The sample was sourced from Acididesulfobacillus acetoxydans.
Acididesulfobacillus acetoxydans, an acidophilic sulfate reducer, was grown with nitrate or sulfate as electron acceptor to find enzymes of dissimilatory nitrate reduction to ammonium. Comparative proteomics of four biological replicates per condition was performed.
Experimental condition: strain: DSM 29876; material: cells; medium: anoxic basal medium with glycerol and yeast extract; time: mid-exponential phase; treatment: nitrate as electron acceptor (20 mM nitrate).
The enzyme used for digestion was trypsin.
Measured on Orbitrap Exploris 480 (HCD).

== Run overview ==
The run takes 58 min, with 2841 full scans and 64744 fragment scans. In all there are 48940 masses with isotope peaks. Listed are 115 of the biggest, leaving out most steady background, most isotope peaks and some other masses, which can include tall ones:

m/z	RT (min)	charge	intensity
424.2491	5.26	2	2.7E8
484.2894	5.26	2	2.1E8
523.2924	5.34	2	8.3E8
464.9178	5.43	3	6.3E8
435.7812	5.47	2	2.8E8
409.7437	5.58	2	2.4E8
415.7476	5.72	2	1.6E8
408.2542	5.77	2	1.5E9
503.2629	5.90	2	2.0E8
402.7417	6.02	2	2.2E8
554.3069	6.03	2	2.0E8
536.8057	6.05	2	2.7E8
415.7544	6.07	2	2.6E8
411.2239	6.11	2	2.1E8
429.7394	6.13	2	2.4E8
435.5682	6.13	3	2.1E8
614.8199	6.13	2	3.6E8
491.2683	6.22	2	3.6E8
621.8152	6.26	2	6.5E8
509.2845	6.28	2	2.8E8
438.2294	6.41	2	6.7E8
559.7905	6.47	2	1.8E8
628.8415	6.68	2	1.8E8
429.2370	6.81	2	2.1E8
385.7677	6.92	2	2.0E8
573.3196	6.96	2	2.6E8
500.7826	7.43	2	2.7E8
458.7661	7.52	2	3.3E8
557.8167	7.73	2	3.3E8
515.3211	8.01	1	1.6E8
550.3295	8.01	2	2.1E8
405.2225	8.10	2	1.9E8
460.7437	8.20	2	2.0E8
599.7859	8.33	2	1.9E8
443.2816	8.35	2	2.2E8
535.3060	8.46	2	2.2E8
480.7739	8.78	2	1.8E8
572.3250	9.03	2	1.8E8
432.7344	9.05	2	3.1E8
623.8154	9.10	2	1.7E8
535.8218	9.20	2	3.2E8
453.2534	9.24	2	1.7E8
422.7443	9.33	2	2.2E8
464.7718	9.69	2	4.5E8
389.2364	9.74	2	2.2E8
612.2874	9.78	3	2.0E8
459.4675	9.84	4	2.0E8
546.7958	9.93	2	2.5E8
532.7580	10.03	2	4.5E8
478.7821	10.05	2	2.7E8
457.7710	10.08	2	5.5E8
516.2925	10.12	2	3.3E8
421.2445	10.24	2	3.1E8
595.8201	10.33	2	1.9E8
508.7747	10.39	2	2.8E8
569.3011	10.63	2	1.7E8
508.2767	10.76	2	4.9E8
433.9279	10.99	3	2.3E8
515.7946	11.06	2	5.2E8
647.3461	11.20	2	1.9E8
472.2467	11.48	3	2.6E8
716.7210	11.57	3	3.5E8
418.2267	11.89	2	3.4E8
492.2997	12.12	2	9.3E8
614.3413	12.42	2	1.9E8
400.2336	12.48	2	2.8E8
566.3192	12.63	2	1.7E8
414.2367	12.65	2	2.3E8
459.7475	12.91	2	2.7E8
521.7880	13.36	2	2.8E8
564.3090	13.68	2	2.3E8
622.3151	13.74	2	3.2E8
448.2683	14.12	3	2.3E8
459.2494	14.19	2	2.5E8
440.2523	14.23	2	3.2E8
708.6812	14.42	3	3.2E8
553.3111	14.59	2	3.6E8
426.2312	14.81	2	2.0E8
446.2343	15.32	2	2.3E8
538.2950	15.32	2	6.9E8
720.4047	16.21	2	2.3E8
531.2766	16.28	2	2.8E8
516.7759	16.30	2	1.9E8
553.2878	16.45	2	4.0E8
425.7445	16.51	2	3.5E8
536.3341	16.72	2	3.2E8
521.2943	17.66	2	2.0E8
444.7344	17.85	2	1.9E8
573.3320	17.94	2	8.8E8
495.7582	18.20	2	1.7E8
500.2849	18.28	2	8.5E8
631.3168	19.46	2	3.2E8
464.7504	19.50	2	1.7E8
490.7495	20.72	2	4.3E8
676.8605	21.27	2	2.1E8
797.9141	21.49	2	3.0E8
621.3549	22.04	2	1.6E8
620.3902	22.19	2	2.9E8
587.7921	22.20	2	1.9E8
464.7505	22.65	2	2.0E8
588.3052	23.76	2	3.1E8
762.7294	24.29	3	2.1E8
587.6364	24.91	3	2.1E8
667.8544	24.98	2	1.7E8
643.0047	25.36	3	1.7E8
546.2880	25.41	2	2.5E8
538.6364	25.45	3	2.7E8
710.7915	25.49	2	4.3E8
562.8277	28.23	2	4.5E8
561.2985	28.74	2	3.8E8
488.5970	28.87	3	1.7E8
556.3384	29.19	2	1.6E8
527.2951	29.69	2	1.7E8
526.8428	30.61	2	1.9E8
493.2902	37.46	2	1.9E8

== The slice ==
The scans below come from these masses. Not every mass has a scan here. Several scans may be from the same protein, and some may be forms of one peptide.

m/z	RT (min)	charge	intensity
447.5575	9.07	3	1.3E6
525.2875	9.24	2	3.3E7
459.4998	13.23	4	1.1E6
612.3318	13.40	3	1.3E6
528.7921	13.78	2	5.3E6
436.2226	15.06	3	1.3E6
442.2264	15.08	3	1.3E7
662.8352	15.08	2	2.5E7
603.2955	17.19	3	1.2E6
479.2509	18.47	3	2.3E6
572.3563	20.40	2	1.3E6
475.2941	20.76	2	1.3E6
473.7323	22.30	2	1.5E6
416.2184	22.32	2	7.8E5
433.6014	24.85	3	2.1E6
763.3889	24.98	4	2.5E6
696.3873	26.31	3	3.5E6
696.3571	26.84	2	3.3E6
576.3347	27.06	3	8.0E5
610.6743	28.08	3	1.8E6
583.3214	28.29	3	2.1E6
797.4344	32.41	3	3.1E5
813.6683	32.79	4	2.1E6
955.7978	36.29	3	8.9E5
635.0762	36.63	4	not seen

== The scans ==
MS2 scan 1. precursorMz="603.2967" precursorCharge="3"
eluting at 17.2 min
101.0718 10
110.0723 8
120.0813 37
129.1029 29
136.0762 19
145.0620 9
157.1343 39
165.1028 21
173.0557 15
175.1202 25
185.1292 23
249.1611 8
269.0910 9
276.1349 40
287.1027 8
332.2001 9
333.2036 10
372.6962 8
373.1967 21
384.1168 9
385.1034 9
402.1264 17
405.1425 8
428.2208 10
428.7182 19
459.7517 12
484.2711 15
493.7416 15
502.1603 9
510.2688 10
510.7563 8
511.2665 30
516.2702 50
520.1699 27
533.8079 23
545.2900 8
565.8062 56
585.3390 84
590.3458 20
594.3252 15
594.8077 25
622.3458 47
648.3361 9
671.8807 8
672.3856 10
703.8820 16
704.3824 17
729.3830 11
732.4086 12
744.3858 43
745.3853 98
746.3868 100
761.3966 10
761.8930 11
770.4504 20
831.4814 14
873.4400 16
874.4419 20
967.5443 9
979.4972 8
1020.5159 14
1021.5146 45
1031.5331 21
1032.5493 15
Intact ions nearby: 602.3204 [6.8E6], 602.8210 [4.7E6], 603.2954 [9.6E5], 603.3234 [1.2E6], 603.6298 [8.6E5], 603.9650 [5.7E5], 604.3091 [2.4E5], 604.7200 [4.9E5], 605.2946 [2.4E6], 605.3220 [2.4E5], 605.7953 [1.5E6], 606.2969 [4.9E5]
Fragment ions: 175.1202: y1, 585.3390: y5, 770.4504: y7, 1031.5331: y9, 516.2702: y9 2+, 565.8062: y10 2+, 622.3458: y11 2+, 703.8820: y12 2+, 761.3966: y13 2+, 173.0557: b2, 287.1027: b3, 402.1264: b4, 484.2711: y9-CH4SO 2+, 533.8079: y10-CH4SO 2+, 590.3458: y11-CH4SO 2+, 671.8807: y12-CH4SO 2+, 269.0910: b3-H2O, 384.1168: b4-H2O, 385.1034: b4-NH3, 145.0620: a2, 136.0762: immonium Y, 672.3856: y12-CH4SO 2+ isotope, 704.3824: y12 2+ isotope, 761.8930: y13 2+ isotope
Proposed sequence: DGNDYIVNM(+15.99)GKPEIAR
Confidence: almost certain, 99%
From: Flotillin, C-terminal domain protein (DEACI_0823, A0A8S0WWC2)

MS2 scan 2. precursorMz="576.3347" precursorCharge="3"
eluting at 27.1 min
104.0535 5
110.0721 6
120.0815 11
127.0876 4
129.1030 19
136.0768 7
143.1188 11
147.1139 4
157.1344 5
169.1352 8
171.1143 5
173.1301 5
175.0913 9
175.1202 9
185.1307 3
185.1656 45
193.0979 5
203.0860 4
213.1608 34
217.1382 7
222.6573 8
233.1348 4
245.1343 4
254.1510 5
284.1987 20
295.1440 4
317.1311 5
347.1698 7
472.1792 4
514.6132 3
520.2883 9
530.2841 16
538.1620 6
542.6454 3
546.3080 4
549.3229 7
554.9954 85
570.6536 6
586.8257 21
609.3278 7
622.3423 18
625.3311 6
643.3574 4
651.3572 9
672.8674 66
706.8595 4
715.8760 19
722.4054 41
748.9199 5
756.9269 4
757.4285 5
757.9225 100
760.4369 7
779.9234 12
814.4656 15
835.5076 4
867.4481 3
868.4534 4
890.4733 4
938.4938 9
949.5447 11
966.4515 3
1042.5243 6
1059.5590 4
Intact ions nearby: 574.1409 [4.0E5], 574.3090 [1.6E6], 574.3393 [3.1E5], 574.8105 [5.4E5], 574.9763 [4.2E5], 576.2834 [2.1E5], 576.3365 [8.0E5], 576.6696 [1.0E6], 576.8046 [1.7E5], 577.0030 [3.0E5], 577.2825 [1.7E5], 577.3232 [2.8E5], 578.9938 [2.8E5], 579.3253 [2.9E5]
Fragment ions: 175.1202: y1, 1059.5590: y10, 530.2841: y10 2+, 586.8257: y11 2+, 622.3423: y12 2+, 672.8674: y13 2+, 722.4054: y14 2+, 757.9225: y15 2+, 814.4656: y16 2+, 213.1608: b2, 284.1987: b3, 1042.5243: y10-NH3, 748.9199: y15-H2O 2+, 185.1656: a2, 143.1188: int. AV-CO, 157.1344: int. LA-CO, 171.1143: int. AV, 185.1307: int. LA
Proposed sequence: VLAVTALGGTLAEARER
Confidence: almost certain, 99%
From: Phosphoribosylamine--glycine ligase (purD, A0A8S0WN31)

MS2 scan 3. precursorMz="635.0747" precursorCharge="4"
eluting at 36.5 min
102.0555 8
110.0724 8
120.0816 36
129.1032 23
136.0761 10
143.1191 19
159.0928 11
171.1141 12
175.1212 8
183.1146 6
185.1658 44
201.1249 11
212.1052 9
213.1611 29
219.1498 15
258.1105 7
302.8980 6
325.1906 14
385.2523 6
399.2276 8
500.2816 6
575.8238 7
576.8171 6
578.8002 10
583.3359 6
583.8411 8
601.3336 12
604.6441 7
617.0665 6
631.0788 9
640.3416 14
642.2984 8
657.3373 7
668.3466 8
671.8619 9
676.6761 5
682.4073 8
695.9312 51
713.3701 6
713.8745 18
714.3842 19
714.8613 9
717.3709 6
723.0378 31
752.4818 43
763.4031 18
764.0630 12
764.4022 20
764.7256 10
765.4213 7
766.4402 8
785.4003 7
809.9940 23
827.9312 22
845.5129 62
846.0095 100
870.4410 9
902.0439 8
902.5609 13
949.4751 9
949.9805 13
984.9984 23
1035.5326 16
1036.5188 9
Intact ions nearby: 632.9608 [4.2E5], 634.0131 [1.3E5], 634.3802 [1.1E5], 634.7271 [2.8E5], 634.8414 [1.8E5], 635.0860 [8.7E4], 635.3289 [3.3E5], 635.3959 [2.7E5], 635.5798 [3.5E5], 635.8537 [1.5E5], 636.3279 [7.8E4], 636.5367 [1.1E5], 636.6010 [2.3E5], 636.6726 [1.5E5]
Fragment ions: 175.1212: y1, 765.4213: y6, 575.8238: y10 2+, 713.8745: y12 2+, 763.4031: y13 2+, 827.9312: y14 2+, 949.4751: y16 2+, 984.9984: y17 2+, 1035.5326: y18 2+, 723.0378: y19 3+, 258.1105: b3, 640.3416: b7, 102.0555: a1, 120.0816: immonium F, 136.0761: immonium Y, 159.0928: immonium W, 949.9805: y16 2+ isotope
Proposed sequence: EAGIPTAGWEVFEDAAKAKDYIR
Confidence: almost certain, 99%
From: Phosphoribosylamine--glycine ligase (purD, A0A8S0WN31)

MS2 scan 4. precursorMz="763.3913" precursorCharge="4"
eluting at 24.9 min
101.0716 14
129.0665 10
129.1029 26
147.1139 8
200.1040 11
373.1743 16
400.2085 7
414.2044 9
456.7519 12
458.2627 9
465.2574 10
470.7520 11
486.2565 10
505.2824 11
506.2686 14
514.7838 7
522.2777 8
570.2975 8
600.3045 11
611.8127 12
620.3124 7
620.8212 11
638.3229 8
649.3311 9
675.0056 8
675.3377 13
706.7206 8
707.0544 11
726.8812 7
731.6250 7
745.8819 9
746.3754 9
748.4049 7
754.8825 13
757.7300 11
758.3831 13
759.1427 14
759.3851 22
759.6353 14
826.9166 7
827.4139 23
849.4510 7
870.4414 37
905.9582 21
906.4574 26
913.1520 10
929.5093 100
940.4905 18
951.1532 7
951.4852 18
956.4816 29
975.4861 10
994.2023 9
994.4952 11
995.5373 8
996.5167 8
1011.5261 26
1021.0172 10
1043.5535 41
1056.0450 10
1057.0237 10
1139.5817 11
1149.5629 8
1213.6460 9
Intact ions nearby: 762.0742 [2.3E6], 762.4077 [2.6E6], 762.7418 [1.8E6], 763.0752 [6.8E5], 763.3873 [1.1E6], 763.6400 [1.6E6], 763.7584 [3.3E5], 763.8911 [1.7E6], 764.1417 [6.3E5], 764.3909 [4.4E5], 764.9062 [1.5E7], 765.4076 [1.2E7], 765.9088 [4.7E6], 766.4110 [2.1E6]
Fragment ions: 147.1139: y1, 505.2824: y4, 620.3124: y5, 748.4049: y6, 849.4510: y7, 996.5167: y8, 726.8812: y12 2+, 826.9166: y14 2+, 870.4414: y15 2+, 905.9582: y16 2+, 956.4816: y17 2+, 1056.0450: y19 2+, 951.1532: y25 3+, 129.0665: b2, 200.1040: b3, 827.4139: b8, 414.2044: b8 2+, 940.4905: b9, 470.7520: b9 2+, 1011.5261: b10, 506.2686: b10 2+, 1139.5817: b11, 570.2975: b11 2+, 620.8212: b12 2+, 129.1029: y1-H2O, 994.4952: b10-NH3, 611.8127: b12-H2O 2+, 101.0716: a2, 759.1427: precursor-NH3 4+, 906.4574: y16 2+ isotope, 951.4852: y25 3+ isotope
Proposed sequence: AGADQERVLAQTASEAKQAEFTKDMNLK
Confidence: almost certain, 99%
From: Flotillin, C-terminal domain protein (DEACI_0823, A0A8S0WWC2)

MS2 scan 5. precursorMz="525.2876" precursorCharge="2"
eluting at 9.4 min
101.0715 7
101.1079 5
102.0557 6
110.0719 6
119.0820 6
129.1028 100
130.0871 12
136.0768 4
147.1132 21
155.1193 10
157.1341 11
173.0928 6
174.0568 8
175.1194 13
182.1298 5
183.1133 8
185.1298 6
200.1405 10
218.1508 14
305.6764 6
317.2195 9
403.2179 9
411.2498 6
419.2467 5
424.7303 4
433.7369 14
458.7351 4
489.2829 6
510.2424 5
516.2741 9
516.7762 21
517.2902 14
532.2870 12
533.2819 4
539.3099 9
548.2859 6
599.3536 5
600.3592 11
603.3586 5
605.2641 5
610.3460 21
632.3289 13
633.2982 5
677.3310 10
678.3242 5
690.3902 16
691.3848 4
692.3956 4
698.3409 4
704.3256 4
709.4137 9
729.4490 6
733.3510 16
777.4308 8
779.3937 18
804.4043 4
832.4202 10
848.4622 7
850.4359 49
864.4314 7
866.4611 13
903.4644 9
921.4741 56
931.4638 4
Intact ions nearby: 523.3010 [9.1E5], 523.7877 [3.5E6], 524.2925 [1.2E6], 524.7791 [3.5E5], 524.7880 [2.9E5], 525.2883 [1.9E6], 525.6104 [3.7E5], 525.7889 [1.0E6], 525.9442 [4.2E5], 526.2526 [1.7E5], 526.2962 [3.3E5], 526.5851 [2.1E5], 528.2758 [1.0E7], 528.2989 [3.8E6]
Fragment ions: 147.1132: y1, 218.1508: y2, 317.2195: y3, 517.2902: y5, 632.3289: y6, 779.3937: y7, 850.4359: y8, 921.4741: y9, 200.1405: b2, 533.2819: b5, 733.3510: b7, 832.4202: b8, 903.4644: b9, 129.1028: y1-H2O, 130.0871: y1-NH3, 182.1298: b2-H2O, 183.1133: b2-NH3, 101.1079: a1, 516.2741: precursor-H2O 2+, 516.7762: precursor-NH3 2+, 102.0557: immonium E
Proposed sequence: KAAFDAEVAK
Confidence: almost certain, 99%
From: Flotillin, C-terminal domain protein (DEACI_0823, A0A8S0WWC2)

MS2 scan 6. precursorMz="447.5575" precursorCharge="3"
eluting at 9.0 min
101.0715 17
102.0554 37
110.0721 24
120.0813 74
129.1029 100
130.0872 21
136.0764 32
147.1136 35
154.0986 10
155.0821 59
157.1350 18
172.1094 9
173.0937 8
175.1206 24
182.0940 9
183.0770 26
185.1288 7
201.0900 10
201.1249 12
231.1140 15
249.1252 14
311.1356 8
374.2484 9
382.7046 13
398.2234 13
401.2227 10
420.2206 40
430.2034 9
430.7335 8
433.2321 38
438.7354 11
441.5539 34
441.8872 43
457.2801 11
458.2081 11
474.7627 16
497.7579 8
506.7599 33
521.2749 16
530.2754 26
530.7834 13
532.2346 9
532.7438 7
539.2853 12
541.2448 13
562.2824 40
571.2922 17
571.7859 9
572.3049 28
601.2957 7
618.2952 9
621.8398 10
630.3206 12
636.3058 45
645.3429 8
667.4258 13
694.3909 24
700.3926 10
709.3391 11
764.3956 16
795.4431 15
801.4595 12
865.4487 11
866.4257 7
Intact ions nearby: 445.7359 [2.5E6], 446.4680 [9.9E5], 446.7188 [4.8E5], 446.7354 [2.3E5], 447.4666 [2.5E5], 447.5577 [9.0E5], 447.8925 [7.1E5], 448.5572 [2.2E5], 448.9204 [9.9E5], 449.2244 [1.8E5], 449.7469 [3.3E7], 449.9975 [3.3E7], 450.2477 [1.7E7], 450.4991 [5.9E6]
Fragment ions: 147.1136: y1, 374.2484: y3, 521.2749: y4, 636.3058: y5, 764.3956: y6, 382.7046: y6 2+, 865.4487: y7, 433.2321: y7 2+, 506.7599: y8 2+, 571.2922: y9 2+, 541.2448: b9 2+, 129.1029: y1-H2O, 130.0872: y1-NH3, 457.2801: y4-CH4SO, 572.3049: y5-CH4SO, 618.2952: y5-H2O, 474.7627: y8-CH4SO 2+, 497.7579: y8-H2O 2+, 539.2853: y9-CH4SO 2+, 562.2824: y9-H2O 2+, 182.0940: b2-H2O, 183.0770: b2-NH3, 311.1356: b3-H2O, 458.2081: b4-H2O, 532.2346: b9-H2O 2+, 101.0715: a1, 172.1094: a2, 441.5539: precursor-H2O 3+, 441.8872: precursor-NH3 3+, 173.0937: int. AE-CO, 201.0900: int. AE, 231.1140: int. FT-H2O, 249.1252: int. FT, 102.0554: immonium E, 120.0813: immonium F
Proposed sequence: QAEFTKDM(+15.99)NLK
Confidence: almost certain, 99%
From: Flotillin, C-terminal domain protein (DEACI_0823, A0A8S0WWC2)

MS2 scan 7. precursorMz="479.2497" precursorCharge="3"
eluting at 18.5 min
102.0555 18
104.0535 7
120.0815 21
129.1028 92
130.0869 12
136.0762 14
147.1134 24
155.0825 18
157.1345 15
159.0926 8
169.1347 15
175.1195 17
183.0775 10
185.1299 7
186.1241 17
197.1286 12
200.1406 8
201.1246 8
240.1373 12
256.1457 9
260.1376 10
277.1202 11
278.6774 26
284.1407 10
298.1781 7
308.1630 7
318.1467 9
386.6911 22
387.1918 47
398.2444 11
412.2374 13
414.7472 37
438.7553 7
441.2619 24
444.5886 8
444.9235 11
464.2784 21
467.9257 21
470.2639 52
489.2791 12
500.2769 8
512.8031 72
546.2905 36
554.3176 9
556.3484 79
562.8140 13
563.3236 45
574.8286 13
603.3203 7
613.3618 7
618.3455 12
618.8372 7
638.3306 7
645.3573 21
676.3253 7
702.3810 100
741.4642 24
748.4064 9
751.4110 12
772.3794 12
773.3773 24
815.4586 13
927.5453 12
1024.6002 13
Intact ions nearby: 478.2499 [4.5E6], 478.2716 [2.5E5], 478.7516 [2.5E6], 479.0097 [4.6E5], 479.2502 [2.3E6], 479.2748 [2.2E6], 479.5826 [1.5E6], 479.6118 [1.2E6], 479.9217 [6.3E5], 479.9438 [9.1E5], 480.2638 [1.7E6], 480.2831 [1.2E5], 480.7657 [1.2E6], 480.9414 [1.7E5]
Fragment ions: 147.1134: y1, 748.4064: y6, 438.7553: y7 2+, 489.2791: y8 2+, 562.8140: y9 2+, 183.0775: b2, 129.1028: y1-H2O, 130.0869: y1-NH3, 155.0825: a2, 102.0555: immonium E, 104.0535: immonium M, 120.0815: immonium F
Proposed sequence: (-17.03)-QAEFTKDMNLKK
Confidence: highly likely, 90%
From: Flotillin, C-terminal domain protein (DEACI_0823, A0A8S0WWC2)
Likely interfering peptide: NPVTPWGKPALGAK, 3+, precursor 479.27. Ions: 556.3484: y6, 741.4642: y8, 927.5453: y9, 1024.6002: y10

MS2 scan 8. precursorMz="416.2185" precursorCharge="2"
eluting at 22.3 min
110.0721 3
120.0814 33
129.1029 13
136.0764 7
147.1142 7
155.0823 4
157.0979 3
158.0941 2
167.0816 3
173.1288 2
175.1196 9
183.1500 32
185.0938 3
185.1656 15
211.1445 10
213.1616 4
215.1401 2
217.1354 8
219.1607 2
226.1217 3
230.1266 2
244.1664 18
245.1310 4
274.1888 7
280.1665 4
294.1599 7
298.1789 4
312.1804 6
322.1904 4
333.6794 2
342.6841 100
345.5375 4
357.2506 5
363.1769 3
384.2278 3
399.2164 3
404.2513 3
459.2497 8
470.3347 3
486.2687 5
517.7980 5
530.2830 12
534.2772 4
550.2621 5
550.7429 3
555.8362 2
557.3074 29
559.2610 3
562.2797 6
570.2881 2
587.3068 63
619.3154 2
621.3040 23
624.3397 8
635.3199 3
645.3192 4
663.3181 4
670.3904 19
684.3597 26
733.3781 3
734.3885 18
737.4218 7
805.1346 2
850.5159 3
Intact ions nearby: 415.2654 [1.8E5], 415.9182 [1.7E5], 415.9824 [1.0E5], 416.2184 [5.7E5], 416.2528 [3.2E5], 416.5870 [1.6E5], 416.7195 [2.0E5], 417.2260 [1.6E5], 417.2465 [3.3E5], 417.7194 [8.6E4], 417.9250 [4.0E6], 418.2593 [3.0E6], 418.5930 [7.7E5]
Fragment ions: 175.1196: y1, 322.1904: y2, 459.2497: y3, 530.2830: y4, 587.3068: y5, 294.1599: y5 2+, 684.3597: y6, 342.6841: y6 2+, 245.1310: b2, 158.0941: y1-NH3, 570.2881: y5-NH3, 217.1354: a2, 155.0823: int. PG, 226.1217: int. PGA, 363.1769: int. PGAH, 110.0721: immonium H, 120.0814: immonium F
Proposed sequence: FPGAHFR
Confidence: almost certain, 99%
From: Phosphoribosylamine--glycine ligase (purD, A0A8S0WN31)

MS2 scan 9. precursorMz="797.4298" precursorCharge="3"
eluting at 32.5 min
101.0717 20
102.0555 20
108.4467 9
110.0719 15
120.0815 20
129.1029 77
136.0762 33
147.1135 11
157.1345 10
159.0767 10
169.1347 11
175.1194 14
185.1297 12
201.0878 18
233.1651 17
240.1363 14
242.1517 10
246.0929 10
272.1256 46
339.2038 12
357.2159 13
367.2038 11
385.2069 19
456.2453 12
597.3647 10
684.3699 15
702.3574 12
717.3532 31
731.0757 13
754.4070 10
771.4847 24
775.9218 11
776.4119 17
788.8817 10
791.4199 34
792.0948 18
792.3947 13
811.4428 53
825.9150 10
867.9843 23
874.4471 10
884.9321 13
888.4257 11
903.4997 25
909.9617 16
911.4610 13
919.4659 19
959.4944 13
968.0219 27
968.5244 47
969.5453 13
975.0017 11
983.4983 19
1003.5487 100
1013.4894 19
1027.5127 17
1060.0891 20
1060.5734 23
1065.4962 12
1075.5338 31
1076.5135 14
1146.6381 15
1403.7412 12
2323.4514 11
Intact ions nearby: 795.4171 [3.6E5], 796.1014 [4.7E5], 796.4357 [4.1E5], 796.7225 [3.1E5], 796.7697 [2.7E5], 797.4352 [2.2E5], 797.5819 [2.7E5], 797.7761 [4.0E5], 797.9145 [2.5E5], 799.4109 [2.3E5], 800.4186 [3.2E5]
Fragment ions: 175.1194: y1, 1146.6381: y10, 775.9218: y13 2+, 811.4428: y14 2+, 867.9843: y15 2+, 903.4997: y16 2+, 968.0219: y17 2+, 1003.5487: y18 2+, 1060.0891: y19 2+, 201.0878: b2, 272.1256: b3, 385.2069: b4, 456.2453: b5, 959.4944: y17-NH3 2+, 367.2038: b4-H2O, 102.0555: a1, 357.2159: a4, 791.4199: precursor-H2O 3+, 242.1517: int. AVA, 101.0717: immonium Q, 120.0815: immonium F, 968.5244: y17 2+ isotope
Proposed sequence: EAAIAEAIAFKETEMQKAVALR
Confidence: almost certain, 99%
From: Flotillin, C-terminal domain protein (DEACI_0823, A0A8S0WWC2)

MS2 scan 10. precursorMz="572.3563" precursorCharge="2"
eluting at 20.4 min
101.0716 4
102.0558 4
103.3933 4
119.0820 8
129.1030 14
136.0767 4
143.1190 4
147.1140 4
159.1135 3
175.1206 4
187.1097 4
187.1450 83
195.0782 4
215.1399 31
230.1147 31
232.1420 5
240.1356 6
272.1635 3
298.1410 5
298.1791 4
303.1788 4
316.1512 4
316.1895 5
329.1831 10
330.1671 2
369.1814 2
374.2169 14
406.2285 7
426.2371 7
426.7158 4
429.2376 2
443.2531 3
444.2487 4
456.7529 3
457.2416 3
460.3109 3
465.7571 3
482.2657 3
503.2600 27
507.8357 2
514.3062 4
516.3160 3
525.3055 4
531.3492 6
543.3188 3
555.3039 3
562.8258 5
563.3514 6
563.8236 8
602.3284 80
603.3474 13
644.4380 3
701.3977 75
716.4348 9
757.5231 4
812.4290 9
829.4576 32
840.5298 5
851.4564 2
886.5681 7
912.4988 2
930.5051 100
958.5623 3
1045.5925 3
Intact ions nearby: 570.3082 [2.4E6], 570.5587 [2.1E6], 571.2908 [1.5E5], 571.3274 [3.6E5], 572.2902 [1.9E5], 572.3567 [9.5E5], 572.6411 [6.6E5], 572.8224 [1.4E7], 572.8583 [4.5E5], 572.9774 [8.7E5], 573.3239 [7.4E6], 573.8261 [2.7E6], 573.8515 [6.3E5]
Fragment ions: 147.1140: y1, 460.3109: y4, 531.3492: y5, 644.4380: y6, 757.5231: y7, 886.5681: y8, 507.8357: y9 2+, 129.1030: y1-H2O, 240.1356: b2-H2O, 369.1814: b3-H2O, 482.2657: b4-H2O, 298.1791: b5-H2O 2+, 102.0558: a1, 563.3514: precursor-H2O 2+
Proposed sequence: EKELIATVLK
Confidence: highly likely, 90%
From: Flotillin, C-terminal domain protein (DEACI_0823, A0A8S0WWC2)
Likely interfering peptide: TITQVVEAAGR, 2+, precursor 572.82. Ions: 175.1206: y1, 215.1399: b2, 232.1420: y2, 303.1788: y3, 316.1895: b3, 374.2169: y4, 444.2487: b4, 503.2600: y5, 543.3188: b5, 602.3284: y6, 701.3977: y7, 829.4576: y8, 930.5051: y9

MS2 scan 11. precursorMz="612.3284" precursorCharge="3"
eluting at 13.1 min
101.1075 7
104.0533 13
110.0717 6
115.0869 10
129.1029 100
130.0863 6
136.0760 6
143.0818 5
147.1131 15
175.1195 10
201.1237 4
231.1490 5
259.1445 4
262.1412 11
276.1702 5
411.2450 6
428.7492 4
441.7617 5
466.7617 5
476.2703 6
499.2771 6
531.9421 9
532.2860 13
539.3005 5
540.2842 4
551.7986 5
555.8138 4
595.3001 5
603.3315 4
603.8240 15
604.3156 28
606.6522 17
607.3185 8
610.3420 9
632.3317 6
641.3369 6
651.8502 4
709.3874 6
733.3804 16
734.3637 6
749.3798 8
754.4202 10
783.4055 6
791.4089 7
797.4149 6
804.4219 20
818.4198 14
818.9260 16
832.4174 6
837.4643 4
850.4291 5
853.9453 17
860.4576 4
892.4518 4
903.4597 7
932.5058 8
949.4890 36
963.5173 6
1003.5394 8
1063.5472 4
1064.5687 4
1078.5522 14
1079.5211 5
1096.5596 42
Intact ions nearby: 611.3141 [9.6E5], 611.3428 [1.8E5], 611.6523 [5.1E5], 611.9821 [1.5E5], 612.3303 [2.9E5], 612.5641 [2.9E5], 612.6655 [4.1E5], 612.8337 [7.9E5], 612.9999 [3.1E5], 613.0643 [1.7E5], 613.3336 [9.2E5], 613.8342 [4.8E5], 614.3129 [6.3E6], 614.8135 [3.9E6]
Relative to scan 5, this peptide measures about 785.40 Da heavier. Shared peaks include scan 5's b8 and b9. Moved by the same mass: scan 5's y1 to 932.5058 (y8 here), y2 to 1003.5394 (y9 here).
Fragment ions: 175.1195: y1, 632.3317: y5, 733.3804: y6, 804.4219: y7, 932.5058: y8, 466.7617: y8 2+, 1003.5394: y9, 651.8502: y12 2+, 818.4198: y15 2+, 853.9453: y16 2+, 604.3156: b6, 832.4174: b8, 903.4597: b9, 551.7986: b11 2+, 607.3185: y11-H2O 2+, 101.1075: a1, 606.6522: precursor-NH3 3+, 818.9260: y15 2+ isotope
Proposed sequence: KAAFDAEVAKATAEKER
Confidence: almost certain, 99%
From: Flotillin, C-terminal domain protein (DEACI_0823, A0A8S0WWC2)

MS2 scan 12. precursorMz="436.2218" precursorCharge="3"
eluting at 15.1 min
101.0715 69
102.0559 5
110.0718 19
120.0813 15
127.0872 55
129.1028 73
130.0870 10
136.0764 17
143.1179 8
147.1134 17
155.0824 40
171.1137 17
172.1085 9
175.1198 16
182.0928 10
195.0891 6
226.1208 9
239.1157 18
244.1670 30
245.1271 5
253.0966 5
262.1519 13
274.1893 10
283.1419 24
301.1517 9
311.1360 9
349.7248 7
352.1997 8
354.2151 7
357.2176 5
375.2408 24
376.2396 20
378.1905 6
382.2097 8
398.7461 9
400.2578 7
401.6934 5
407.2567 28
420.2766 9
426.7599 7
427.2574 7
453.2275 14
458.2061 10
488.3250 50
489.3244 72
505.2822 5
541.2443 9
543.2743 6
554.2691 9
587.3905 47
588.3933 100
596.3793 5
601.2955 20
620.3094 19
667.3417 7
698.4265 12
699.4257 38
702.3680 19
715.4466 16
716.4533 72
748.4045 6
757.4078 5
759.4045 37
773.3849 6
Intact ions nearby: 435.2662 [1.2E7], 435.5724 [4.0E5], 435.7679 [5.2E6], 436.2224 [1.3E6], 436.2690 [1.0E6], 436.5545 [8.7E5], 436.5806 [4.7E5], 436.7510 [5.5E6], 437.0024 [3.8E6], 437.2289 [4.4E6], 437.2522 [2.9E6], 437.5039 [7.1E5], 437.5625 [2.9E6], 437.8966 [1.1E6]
Fragment ions: 147.1134: y1, 505.2822: y4, 620.3094: y5, 748.4045: y6, 401.6934: b7 2+, 129.1028: y1-H2O, 130.0870: y1-NH3, 357.2176: y3-NH3, 182.0928: b2-H2O, 311.1360: b3-H2O, 458.2061: b4-H2O, 541.2443: b5-H2O, 101.0715: a1, 172.1085: a2, 301.1517: a3, 102.0559: immonium E, 120.0813: immonium F
Proposed sequence: QAEFT(-18.01)KDMNLK
Confidence: about even, 50%
Competing matches: QAE(-18.01)FTKDMNLK, less likely, 25%
Localization is not certain.
From: Flotillin, C-terminal domain protein (DEACI_0823, A0A8S0WWC2), if the peptide is right

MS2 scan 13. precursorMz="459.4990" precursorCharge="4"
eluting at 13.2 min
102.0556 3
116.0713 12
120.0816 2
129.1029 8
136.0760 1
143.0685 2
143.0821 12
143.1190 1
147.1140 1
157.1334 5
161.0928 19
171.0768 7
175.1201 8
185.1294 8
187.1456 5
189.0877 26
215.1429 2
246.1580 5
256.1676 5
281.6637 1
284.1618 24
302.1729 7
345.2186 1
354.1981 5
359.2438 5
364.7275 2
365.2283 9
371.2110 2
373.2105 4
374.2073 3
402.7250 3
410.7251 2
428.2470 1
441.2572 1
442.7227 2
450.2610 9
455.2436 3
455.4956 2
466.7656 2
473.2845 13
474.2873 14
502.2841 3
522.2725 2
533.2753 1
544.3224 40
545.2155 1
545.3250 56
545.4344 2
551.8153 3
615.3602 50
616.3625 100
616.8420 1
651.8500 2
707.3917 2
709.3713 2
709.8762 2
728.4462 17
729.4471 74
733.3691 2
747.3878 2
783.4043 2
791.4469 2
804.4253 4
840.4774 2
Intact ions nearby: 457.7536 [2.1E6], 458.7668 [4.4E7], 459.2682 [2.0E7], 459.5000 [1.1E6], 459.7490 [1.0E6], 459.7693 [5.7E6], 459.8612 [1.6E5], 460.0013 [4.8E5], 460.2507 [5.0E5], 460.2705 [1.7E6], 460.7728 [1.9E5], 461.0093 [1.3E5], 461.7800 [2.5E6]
The same neutral mass as scan 11, at another charge and at about the same time. The peaks in common include that scan's y1, y7 and y8 2+.
Fragment ions: 175.1201: y1, 804.4253: y7, 466.7656: y8 2+, 502.2841: y9 2+, 551.8153: y10 2+, 709.3713: y13 2+, 522.2725: y14 3+, 533.2753: b5, 455.2436: precursor-NH3 4+, 102.0556: immonium E, 120.0816: immonium F, 455.4956: precursor-NH3 4+ isotope, 709.8762: y13 2+ isotope
Proposed sequence: KAAFDAEVAKATAEKER
Confidence: highly likely, 90%
From: Flotillin, C-terminal domain protein (DEACI_0823, A0A8S0WWC2)
Likely interfering peptide: STLAANLAR, 2+, precursor 458.77. Ions: 189.0877: b2, 246.1580: y2, 302.1729: b3, 359.2438: y3, 373.2105: b4, 473.2845: y4, 544.3224: y5, 615.3602: y6, 728.4462: y7

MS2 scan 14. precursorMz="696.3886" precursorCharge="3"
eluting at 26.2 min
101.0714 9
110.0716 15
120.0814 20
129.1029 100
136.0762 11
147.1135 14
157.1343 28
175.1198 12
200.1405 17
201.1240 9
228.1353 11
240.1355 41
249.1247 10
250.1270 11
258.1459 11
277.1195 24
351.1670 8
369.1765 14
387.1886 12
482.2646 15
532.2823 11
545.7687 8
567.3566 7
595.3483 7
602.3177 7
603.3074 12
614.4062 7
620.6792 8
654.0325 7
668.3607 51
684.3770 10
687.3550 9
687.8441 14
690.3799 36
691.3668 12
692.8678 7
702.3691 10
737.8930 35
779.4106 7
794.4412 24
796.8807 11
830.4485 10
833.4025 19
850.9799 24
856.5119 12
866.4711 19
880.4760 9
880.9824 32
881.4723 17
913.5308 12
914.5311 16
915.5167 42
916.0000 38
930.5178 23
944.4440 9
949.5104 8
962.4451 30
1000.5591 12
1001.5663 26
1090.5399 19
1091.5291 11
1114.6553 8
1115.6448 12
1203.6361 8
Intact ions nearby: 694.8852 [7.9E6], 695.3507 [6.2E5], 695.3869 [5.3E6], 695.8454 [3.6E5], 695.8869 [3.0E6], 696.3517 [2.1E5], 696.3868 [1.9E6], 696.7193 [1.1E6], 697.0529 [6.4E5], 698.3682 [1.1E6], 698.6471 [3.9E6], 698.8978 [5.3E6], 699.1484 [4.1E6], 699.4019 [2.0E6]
Fragment ions: 147.1135: y1, 532.2823: y4, 603.3074: y5, 833.4025: y7, 962.4451: y8, 1090.5399: y9, 545.7687: y9 2+, 1203.6361: y10, 602.3177: y10 2+, 702.3691: y12 2+, 737.8930: y13 2+, 794.4412: y14 2+, 850.9799: y15 2+, 258.1459: b2, 387.1886: b3, 129.1029: y1-H2O, 944.4440: y8-H2O, 240.1355: b2-H2O, 369.1765: b3-H2O, 482.2646: b4-H2O, 595.3483: b5-H2O, 690.3799: precursor-H2O 3+, 101.0714: immonium Q
Proposed sequence: EKELIATVLKETEAEQQK
Confidence: highly likely, 90%
From: Flotillin, C-terminal domain protein (DEACI_0823, A0A8S0WWC2)

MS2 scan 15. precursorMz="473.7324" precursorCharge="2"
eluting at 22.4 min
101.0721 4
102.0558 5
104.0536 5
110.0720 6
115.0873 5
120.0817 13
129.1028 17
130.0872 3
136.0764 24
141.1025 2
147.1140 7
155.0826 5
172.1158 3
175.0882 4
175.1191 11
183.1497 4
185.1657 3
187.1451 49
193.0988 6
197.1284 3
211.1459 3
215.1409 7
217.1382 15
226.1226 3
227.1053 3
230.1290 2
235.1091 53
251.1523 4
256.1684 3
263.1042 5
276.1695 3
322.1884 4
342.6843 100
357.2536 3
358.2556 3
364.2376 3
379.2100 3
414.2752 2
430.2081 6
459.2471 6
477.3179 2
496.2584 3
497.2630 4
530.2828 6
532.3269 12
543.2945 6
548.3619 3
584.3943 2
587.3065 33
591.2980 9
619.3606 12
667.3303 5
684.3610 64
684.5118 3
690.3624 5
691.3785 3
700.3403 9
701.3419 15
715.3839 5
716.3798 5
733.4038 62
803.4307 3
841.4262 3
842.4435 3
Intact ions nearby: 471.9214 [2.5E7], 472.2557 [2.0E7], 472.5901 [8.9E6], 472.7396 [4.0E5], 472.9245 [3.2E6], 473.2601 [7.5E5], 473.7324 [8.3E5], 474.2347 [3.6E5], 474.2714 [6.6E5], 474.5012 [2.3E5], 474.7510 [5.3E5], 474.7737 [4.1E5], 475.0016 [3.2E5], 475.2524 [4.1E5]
Relative to scan 8, this peptide measures about 115.03 Da heavier. The two peak together, so the shorter may have broken off the longer in the ion source. The peaks in common include scan 8's y1, y2, y3, y4, y5, y6 and y6 2+.
Fragment ions: 175.1191: y1, 322.1884: y2, 459.2471: y3, 530.2828: y4, 587.3065: y5, 684.3610: y6, 342.6843: y6 2+, 263.1042: b2, 667.3303: y6-NH3, 235.1091: a2, 155.0826: int. PG, 110.0720: immonium H, 120.0817: immonium F
Proposed sequence: DFPGAHFR
Confidence: almost certain, 99%
From: Phosphoribosylamine--glycine ligase (purD, A0A8S0WN31)

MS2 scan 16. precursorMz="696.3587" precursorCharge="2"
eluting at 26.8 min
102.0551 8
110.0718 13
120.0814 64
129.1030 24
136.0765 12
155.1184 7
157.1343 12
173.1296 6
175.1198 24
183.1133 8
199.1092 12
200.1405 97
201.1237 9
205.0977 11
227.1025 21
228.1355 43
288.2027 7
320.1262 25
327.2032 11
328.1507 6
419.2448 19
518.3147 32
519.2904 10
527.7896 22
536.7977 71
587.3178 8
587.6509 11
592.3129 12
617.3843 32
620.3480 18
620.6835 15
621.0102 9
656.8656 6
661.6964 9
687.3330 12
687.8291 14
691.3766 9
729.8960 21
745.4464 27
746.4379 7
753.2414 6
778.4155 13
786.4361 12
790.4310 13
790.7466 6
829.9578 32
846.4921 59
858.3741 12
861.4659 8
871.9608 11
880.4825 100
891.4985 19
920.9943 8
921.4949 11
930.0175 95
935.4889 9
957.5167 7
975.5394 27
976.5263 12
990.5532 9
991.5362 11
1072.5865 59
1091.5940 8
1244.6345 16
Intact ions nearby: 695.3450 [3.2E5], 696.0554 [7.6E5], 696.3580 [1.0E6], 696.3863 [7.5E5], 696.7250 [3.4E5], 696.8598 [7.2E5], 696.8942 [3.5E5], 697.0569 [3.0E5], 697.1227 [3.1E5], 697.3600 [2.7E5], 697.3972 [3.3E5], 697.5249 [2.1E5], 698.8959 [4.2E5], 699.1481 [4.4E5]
Fragment ions: 175.1198: y1, 288.2027: y2, 419.2448: y3, 518.3147: y4, 617.3843: y5, 745.4464: y6, 846.4921: y7, 975.5394: y8, 1072.5865: y9, 536.7977: y9 2+, 1244.6345: y11, 205.0977: b2, 320.1262: b3, 957.5167: y8-H2O, 527.7896: y9-H2O 2+, 327.2032: int. QVV, 328.1507: int. PET, 102.0551: immonium E, 120.0814: immonium F
Proposed sequence: FGDPETQVVMLR
Confidence: almost certain, 99%
From: Phosphoribosylamine--glycine ligase (purD, A0A8S0WN31)

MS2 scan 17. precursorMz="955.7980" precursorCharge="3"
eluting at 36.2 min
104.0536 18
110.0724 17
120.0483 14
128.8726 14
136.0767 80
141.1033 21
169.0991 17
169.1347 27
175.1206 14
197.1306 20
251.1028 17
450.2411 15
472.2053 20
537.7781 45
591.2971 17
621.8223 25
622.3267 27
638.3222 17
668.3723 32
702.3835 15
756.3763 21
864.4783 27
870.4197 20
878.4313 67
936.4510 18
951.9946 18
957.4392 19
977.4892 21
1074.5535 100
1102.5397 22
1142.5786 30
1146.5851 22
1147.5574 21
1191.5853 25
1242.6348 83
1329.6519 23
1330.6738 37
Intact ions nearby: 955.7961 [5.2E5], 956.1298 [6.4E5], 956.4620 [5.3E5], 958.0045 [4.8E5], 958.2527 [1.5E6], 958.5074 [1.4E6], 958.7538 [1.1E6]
Fragment ions: 591.2971: y5, 878.4313: y7, 977.4892: y8, 1074.5535: y9, 537.7781: y9 2+, 1242.6348: y11, 621.8223: y11 2+, 1329.6519: y12, 472.2053: b5, 141.1033: int. PA-CO, 169.0991: int. PA, 169.1347: int. PV-CO, 197.1306: int. PV, 251.1028: int. YS, 104.0536: immonium M, 136.0767: immonium Y, 622.3267: y11 2+ isotope
Proposed sequence: ALDGDLGLNTGGMGTYSPAPVWTSEVEK
Confidence: highly likely, 90%
From: Phosphoribosylamine--glycine ligase (purD, A0A8S0WN31)

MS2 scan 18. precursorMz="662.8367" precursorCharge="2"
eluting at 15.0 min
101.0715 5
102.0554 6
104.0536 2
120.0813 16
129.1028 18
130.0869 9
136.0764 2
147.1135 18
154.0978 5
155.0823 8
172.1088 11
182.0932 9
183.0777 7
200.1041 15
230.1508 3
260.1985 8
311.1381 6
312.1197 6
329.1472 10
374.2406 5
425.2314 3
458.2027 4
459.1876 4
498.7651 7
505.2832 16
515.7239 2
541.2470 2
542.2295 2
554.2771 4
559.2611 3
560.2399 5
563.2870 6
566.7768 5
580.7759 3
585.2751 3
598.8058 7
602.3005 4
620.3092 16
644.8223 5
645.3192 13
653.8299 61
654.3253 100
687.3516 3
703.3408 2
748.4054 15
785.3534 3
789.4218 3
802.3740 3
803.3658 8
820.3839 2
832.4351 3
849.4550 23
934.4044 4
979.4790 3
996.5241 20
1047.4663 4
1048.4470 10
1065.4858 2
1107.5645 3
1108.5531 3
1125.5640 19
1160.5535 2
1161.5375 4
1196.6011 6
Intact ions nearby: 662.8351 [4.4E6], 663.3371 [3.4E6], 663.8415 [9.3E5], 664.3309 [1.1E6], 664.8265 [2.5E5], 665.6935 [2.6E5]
Relative to scan 6, this peptide measures about 15.99 Da lighter. The peaks in common include that scan's y1 and y3. Moved by the same mass, divided by the ion's charge: scan 6's y4 to 505.2832, y5 to 620.3092, y6 to 748.4054, y7 to 849.4550, y7 2+ to 425.2314.
Fragment ions: 147.1135: y1, 260.1985: y2, 374.2406: y3, 505.2832: y4, 620.3092: y5, 748.4054: y6, 849.4550: y7, 425.2314: y7 2+, 996.5241: y8, 498.7651: y8 2+, 1125.5640: y9, 563.2870: y9 2+, 1196.6011: y10, 598.8058: y10 2+, 200.1041: b2, 329.1472: b3, 820.3839: b7, 129.1028: y1-H2O, 130.0869: y1-NH3, 602.3005: y5-H2O, 832.4351: y7-NH3, 1107.5645: y9-H2O, 554.2771: y9-H2O 2+, 182.0932: b2-H2O, 183.0777: b2-NH3, 311.1381: b3-H2O, 312.1197: b3-NH3, 458.2027: b4-H2O, 459.1876: b4-NH3, 560.2399: b5-NH3, 687.3516: b6-H2O, 802.3740: b7-H2O, 803.3658: b7-NH3, 934.4044: b8-NH3, 1047.4663: b9-H2O, 1048.4470: b9-NH3, 1160.5535: b10-H2O, 1161.5375: b10-NH3, 580.7759: b10-H2O 2+, 101.0715: a1, 172.1088: a2, 653.8299: precursor-H2O 2+, 654.3253: precursor-NH3 2+, 230.1508: int. TK, 102.0554: immonium E, 104.0536: immonium M, 120.0813: immonium F
Proposed sequence: QAEFTKDMNLK
Confidence: almost certain, 99%
From: Flotillin, C-terminal domain protein (DEACI_0823, A0A8S0WWC2)

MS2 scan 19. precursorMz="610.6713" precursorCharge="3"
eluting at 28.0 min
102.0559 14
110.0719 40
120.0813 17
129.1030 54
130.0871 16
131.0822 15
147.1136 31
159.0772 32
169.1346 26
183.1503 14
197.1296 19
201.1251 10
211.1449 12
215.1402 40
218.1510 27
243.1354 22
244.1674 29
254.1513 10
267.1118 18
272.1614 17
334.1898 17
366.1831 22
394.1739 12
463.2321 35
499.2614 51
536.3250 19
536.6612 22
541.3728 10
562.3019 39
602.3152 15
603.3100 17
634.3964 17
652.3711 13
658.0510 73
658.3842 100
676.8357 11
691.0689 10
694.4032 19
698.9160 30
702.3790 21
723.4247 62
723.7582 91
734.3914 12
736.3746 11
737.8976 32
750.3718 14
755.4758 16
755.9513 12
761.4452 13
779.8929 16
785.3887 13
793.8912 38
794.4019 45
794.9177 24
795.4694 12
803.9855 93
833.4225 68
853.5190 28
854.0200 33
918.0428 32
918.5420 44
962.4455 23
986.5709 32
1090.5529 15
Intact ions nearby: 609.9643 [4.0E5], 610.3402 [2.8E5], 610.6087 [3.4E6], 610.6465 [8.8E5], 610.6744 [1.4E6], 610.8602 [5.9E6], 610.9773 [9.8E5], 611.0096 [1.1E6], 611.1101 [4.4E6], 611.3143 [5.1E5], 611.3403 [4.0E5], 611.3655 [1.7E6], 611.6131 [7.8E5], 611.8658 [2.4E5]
Against scan 14, the neutral mass is about 257.15 Da lighter. Shared peaks include that scan's y1, y5, y8, y9, y10 2+, y12 2+ and y13 2+.
Fragment ions: 147.1136: y1, 603.3100: y5, 962.4455: y8, 1090.5529: y9, 602.3152: y10 2+, 702.3790: y12 2+, 737.8976: y13 2+, 243.1354: b2, 129.1030: y1-H2O, 130.0871: y1-NH3, 102.0559: a1, 215.1402: a2
Proposed sequence: ELIATVLKETEAEQQK
Confidence: almost certain, 99%
From: Flotillin, C-terminal domain protein (DEACI_0823, A0A8S0WWC2)

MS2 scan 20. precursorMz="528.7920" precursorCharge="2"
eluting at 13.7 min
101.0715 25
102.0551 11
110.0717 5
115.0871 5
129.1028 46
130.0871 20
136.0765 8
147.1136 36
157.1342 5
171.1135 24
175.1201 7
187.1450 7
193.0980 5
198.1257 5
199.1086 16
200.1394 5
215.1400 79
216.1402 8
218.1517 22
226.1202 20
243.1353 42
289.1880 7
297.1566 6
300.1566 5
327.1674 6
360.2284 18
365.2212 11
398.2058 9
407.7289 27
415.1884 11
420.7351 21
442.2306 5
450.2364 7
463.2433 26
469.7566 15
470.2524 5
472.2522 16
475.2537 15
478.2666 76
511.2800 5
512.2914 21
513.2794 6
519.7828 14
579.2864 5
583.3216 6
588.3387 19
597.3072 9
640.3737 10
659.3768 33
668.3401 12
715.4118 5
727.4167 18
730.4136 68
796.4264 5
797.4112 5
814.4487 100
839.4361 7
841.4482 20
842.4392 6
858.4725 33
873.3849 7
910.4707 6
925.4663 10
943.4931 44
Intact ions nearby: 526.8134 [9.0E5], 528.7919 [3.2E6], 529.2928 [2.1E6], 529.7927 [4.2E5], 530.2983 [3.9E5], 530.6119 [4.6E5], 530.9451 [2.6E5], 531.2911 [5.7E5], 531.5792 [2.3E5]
Fragment ions: 147.1136: y1, 218.1517: y2, 365.2212: y3, 512.2914: y4, 727.4167: y6, 814.4487: y7, 407.7289: y7 2+, 943.4931: y8, 472.2522: y8 2+, 243.1353: b2, 839.4361: b7, 910.4707: b8, 129.1028: y1-H2O, 130.0871: y1-NH3, 200.1394: y2-H2O, 463.2433: y8-H2O 2+, 215.1400: a2, 519.7828: precursor-H2O 2+, 450.2364: int. SSKF, 102.0551: immonium E
Proposed sequence: LESSKFFAK
Confidence: almost certain, 99%
From: Phosphoribosylamine--glycine ligase (purD, A0A8S0WN31)

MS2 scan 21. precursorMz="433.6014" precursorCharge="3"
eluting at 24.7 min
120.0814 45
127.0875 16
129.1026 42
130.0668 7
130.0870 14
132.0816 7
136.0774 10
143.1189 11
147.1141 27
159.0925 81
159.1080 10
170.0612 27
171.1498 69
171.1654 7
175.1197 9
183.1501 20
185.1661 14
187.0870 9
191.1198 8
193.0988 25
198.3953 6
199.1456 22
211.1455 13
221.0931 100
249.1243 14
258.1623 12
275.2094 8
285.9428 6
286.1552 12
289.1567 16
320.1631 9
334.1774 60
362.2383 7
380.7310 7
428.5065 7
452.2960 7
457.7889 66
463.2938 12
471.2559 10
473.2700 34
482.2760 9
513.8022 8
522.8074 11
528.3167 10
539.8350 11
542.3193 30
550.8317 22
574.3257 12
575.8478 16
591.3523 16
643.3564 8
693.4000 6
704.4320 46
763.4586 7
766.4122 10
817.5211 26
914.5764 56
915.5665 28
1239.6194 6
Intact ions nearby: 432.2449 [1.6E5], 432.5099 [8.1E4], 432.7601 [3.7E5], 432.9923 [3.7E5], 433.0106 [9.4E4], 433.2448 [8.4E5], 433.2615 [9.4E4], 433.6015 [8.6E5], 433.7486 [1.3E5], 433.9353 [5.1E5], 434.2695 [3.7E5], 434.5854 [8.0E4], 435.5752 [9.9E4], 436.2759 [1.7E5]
Fragment ions: 147.1141: y1, 275.2094: y2, 362.2383: y3, 463.2938: y4, 591.3523: y5, 704.4320: y6, 817.5211: y7, 914.5764: y8, 457.7889: y8 2+, 550.8317: y9 2+, 199.1456: b2, 482.2760: b4, 129.1026: y1-H2O, 130.0870: y1-NH3, 574.3257: y5-NH3, 542.3193: y9-NH3 2+, 171.1498: a2, 183.1501: int. PL-CO, 211.1455: int. PL, 258.1623: int. VW-CO, 286.1552: int. VW, 159.0925: immonium W
Proposed sequence: VVWPLIQTSKK
Confidence: almost certain, 99%
From: Flotillin, C-terminal domain protein (DEACI_0823, A0A8S0WWC2)

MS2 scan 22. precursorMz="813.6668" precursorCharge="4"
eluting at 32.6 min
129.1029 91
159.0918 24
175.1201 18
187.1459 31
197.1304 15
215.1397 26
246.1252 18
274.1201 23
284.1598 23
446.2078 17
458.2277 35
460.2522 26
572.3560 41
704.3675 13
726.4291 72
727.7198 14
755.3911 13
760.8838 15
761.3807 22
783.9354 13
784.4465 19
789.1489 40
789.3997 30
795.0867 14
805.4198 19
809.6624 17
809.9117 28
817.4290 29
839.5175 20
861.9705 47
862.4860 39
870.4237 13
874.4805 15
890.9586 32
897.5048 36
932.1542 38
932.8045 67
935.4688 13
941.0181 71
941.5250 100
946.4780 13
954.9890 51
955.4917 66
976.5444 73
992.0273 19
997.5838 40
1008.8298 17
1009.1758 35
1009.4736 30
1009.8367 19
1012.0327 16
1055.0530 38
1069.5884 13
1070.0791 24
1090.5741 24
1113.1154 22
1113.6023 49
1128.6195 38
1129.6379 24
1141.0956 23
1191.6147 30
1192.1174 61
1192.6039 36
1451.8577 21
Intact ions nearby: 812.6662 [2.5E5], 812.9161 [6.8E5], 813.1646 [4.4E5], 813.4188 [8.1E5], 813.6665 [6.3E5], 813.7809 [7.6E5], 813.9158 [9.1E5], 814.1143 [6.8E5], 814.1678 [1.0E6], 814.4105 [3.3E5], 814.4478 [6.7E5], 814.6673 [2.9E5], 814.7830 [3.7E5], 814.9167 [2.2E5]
Fragment ions: 175.1201: y1, 460.2522: y7 2+, 760.8838: y12 2+, 817.4290: y13 2+, 890.9586: y14 2+, 954.9890: y15 2+, 1055.0530: y17 2+, 1090.5741: y18 2+, 1141.0956: y19 2+, 1191.6147: y20 2+, 932.1542: y24 3+, 1008.8298: y26 3+, 458.2277: b4, 870.4237: b8, 809.9117: b15 2+, 946.4780: y15-NH3 2+, 761.3807: y12 2+ isotope, 955.4917: y15 2+ isotope, 1192.1174: y20 2+ isotope
Proposed sequence: VKDDPDSITTASIQFLNKTEEERQSMIR
Confidence: highly likely, 90%
From: Flotillin, C-terminal domain protein (DEACI_0823, A0A8S0WWC2)
Likely interfering peptide: ITSWASAGVDPLIMGTGPIPATRK, 3+, precursor 813.78. Ions: 215.1397: b2, 572.3560: y5, 839.5175: y8, 997.5838: y10, 1451.8577: y14

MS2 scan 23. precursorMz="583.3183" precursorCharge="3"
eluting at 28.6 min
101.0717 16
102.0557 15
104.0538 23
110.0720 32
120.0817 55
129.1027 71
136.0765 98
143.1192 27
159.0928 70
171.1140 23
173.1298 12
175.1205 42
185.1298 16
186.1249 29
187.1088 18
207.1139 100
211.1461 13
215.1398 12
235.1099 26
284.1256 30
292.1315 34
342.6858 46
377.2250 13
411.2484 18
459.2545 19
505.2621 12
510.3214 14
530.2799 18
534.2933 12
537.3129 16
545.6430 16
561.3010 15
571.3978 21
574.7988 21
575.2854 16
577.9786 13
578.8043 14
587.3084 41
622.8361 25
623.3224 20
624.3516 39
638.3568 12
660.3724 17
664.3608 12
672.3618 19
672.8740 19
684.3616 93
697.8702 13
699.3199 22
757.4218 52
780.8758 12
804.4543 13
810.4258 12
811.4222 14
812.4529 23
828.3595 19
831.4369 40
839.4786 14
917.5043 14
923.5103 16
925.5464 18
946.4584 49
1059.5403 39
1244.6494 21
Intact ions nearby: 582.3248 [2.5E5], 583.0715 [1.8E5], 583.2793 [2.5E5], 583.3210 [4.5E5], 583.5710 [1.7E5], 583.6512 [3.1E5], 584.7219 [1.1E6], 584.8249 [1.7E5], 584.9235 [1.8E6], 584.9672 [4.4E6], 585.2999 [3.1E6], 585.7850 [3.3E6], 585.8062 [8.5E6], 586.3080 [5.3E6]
Relative to scan 15, the neutral mass is about 801.48 Da heavier. Recurring here: scan 15's y1, y3, y4, y5, y6 and y6 2+.
Fragment ions: 175.1205: y1, 459.2545: y3, 530.2799: y4, 587.3084: y5, 684.3616: y6, 342.6858: y6 2+, 831.4369: y7, 946.4584: y8, 1059.5403: y9, 1244.6494: y11, 622.8361: y11 2+, 672.3618: y12 2+, 757.4218: y14 2+, 235.1099: b2, 292.1315: b3, 561.3010: b6, 917.5043: b9, 207.1139: a2, 143.1192: int. GL-CO, 171.1140: int. GL, 186.1249: int. GK, 110.0720: immonium H, 120.0817: immonium F, 136.0765: immonium Y
Proposed sequence: AYGLVGKIDFPGAHFR
Confidence: almost certain, 99%
From: Phosphoribosylamine--glycine ligase (purD, A0A8S0WN31)

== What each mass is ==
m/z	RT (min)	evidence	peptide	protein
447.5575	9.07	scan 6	QAEFTKDM(+15.99)NLK	Flotillin, C-terminal domain protein (A0A8S0WWC2)
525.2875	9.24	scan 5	KAAFDAEVAK	Flotillin, C-terminal domain protein (A0A8S0WWC2)
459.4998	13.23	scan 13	KAAFDAEVAKATAEKER	Flotillin, C-terminal domain protein (A0A8S0WWC2)
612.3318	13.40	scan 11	KAAFDAEVAKATAEKER	Flotillin, C-terminal domain protein (A0A8S0WWC2)
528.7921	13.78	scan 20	LESSKFFAK	purD
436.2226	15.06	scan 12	QAEFT(-18.01)KDMNLK (only a guess)	Flotillin, C-terminal domain protein (A0A8S0WWC2), if the peptide is right
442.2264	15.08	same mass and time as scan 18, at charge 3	QAEFTKDMNLK	Flotillin, C-terminal domain protein (A0A8S0WWC2)
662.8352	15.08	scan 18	QAEFTKDMNLK	Flotillin, C-terminal domain protein (A0A8S0WWC2)
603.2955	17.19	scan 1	DGNDYIVNM(+15.99)GKPEIAR	Flotillin, C-terminal domain protein (A0A8S0WWC2)
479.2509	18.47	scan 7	(-17.03)-QAEFTKDMNLKK	Flotillin, C-terminal domain protein (A0A8S0WWC2)
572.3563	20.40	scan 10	EKELIATVLK	Flotillin, C-terminal domain protein (A0A8S0WWC2)
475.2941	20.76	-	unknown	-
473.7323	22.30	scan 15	DFPGAHFR	purD
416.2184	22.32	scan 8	FPGAHFR	purD
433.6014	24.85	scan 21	VVWPLIQTSKK	Flotillin, C-terminal domain protein (A0A8S0WWC2)
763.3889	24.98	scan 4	AGADQERVLAQTASEAKQAEFTKDMNLK	Flotillin, C-terminal domain protein (A0A8S0WWC2)
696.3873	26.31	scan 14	EKELIATVLKETEAEQQK	Flotillin, C-terminal domain protein (A0A8S0WWC2)
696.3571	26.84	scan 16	FGDPETQVVMLR	purD
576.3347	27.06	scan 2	VLAVTALGGTLAEARER	purD
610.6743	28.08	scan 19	ELIATVLKETEAEQQK	Flotillin, C-terminal domain protein (A0A8S0WWC2)
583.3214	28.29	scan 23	AYGLVGKIDFPGAHFR	purD
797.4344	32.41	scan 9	EAAIAEAIAFKETEMQKAVALR	Flotillin, C-terminal domain protein (A0A8S0WWC2)
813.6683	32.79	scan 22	VKDDPDSITTASIQFLNKTEEERQSMIR	Flotillin, C-terminal domain protein (A0A8S0WWC2)
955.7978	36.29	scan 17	ALDGDLGLNTGGMGTYSPAPVWTSEVEK	purD
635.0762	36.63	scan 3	EAGIPTAGWEVFEDAAKAKDYIR	purD

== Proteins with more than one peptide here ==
- Scans 1, 4, 5, 6, 7, 9, 10, 11, 13, 14, 18, 19, 21 and 22: 12 peptides of Flotillin, C-terminal domain protein (DEACI_0823, A0A8S0WWC2). These scans cover residues 54-64, 98-125, 180-195, 199-220, 227-271 and 311-328 of its 504 residues. Scan 12 may belong here too.
- Scans 2, 3, 8, 15, 16, 17, 20 and 23: 8 peptides of Phosphoribosylamine--glycine ligase (purD, A0A8S0WN31). These scans cover residues 99-107, 112-134, 215-242, 287-298 and 378-410 of its 418 residues.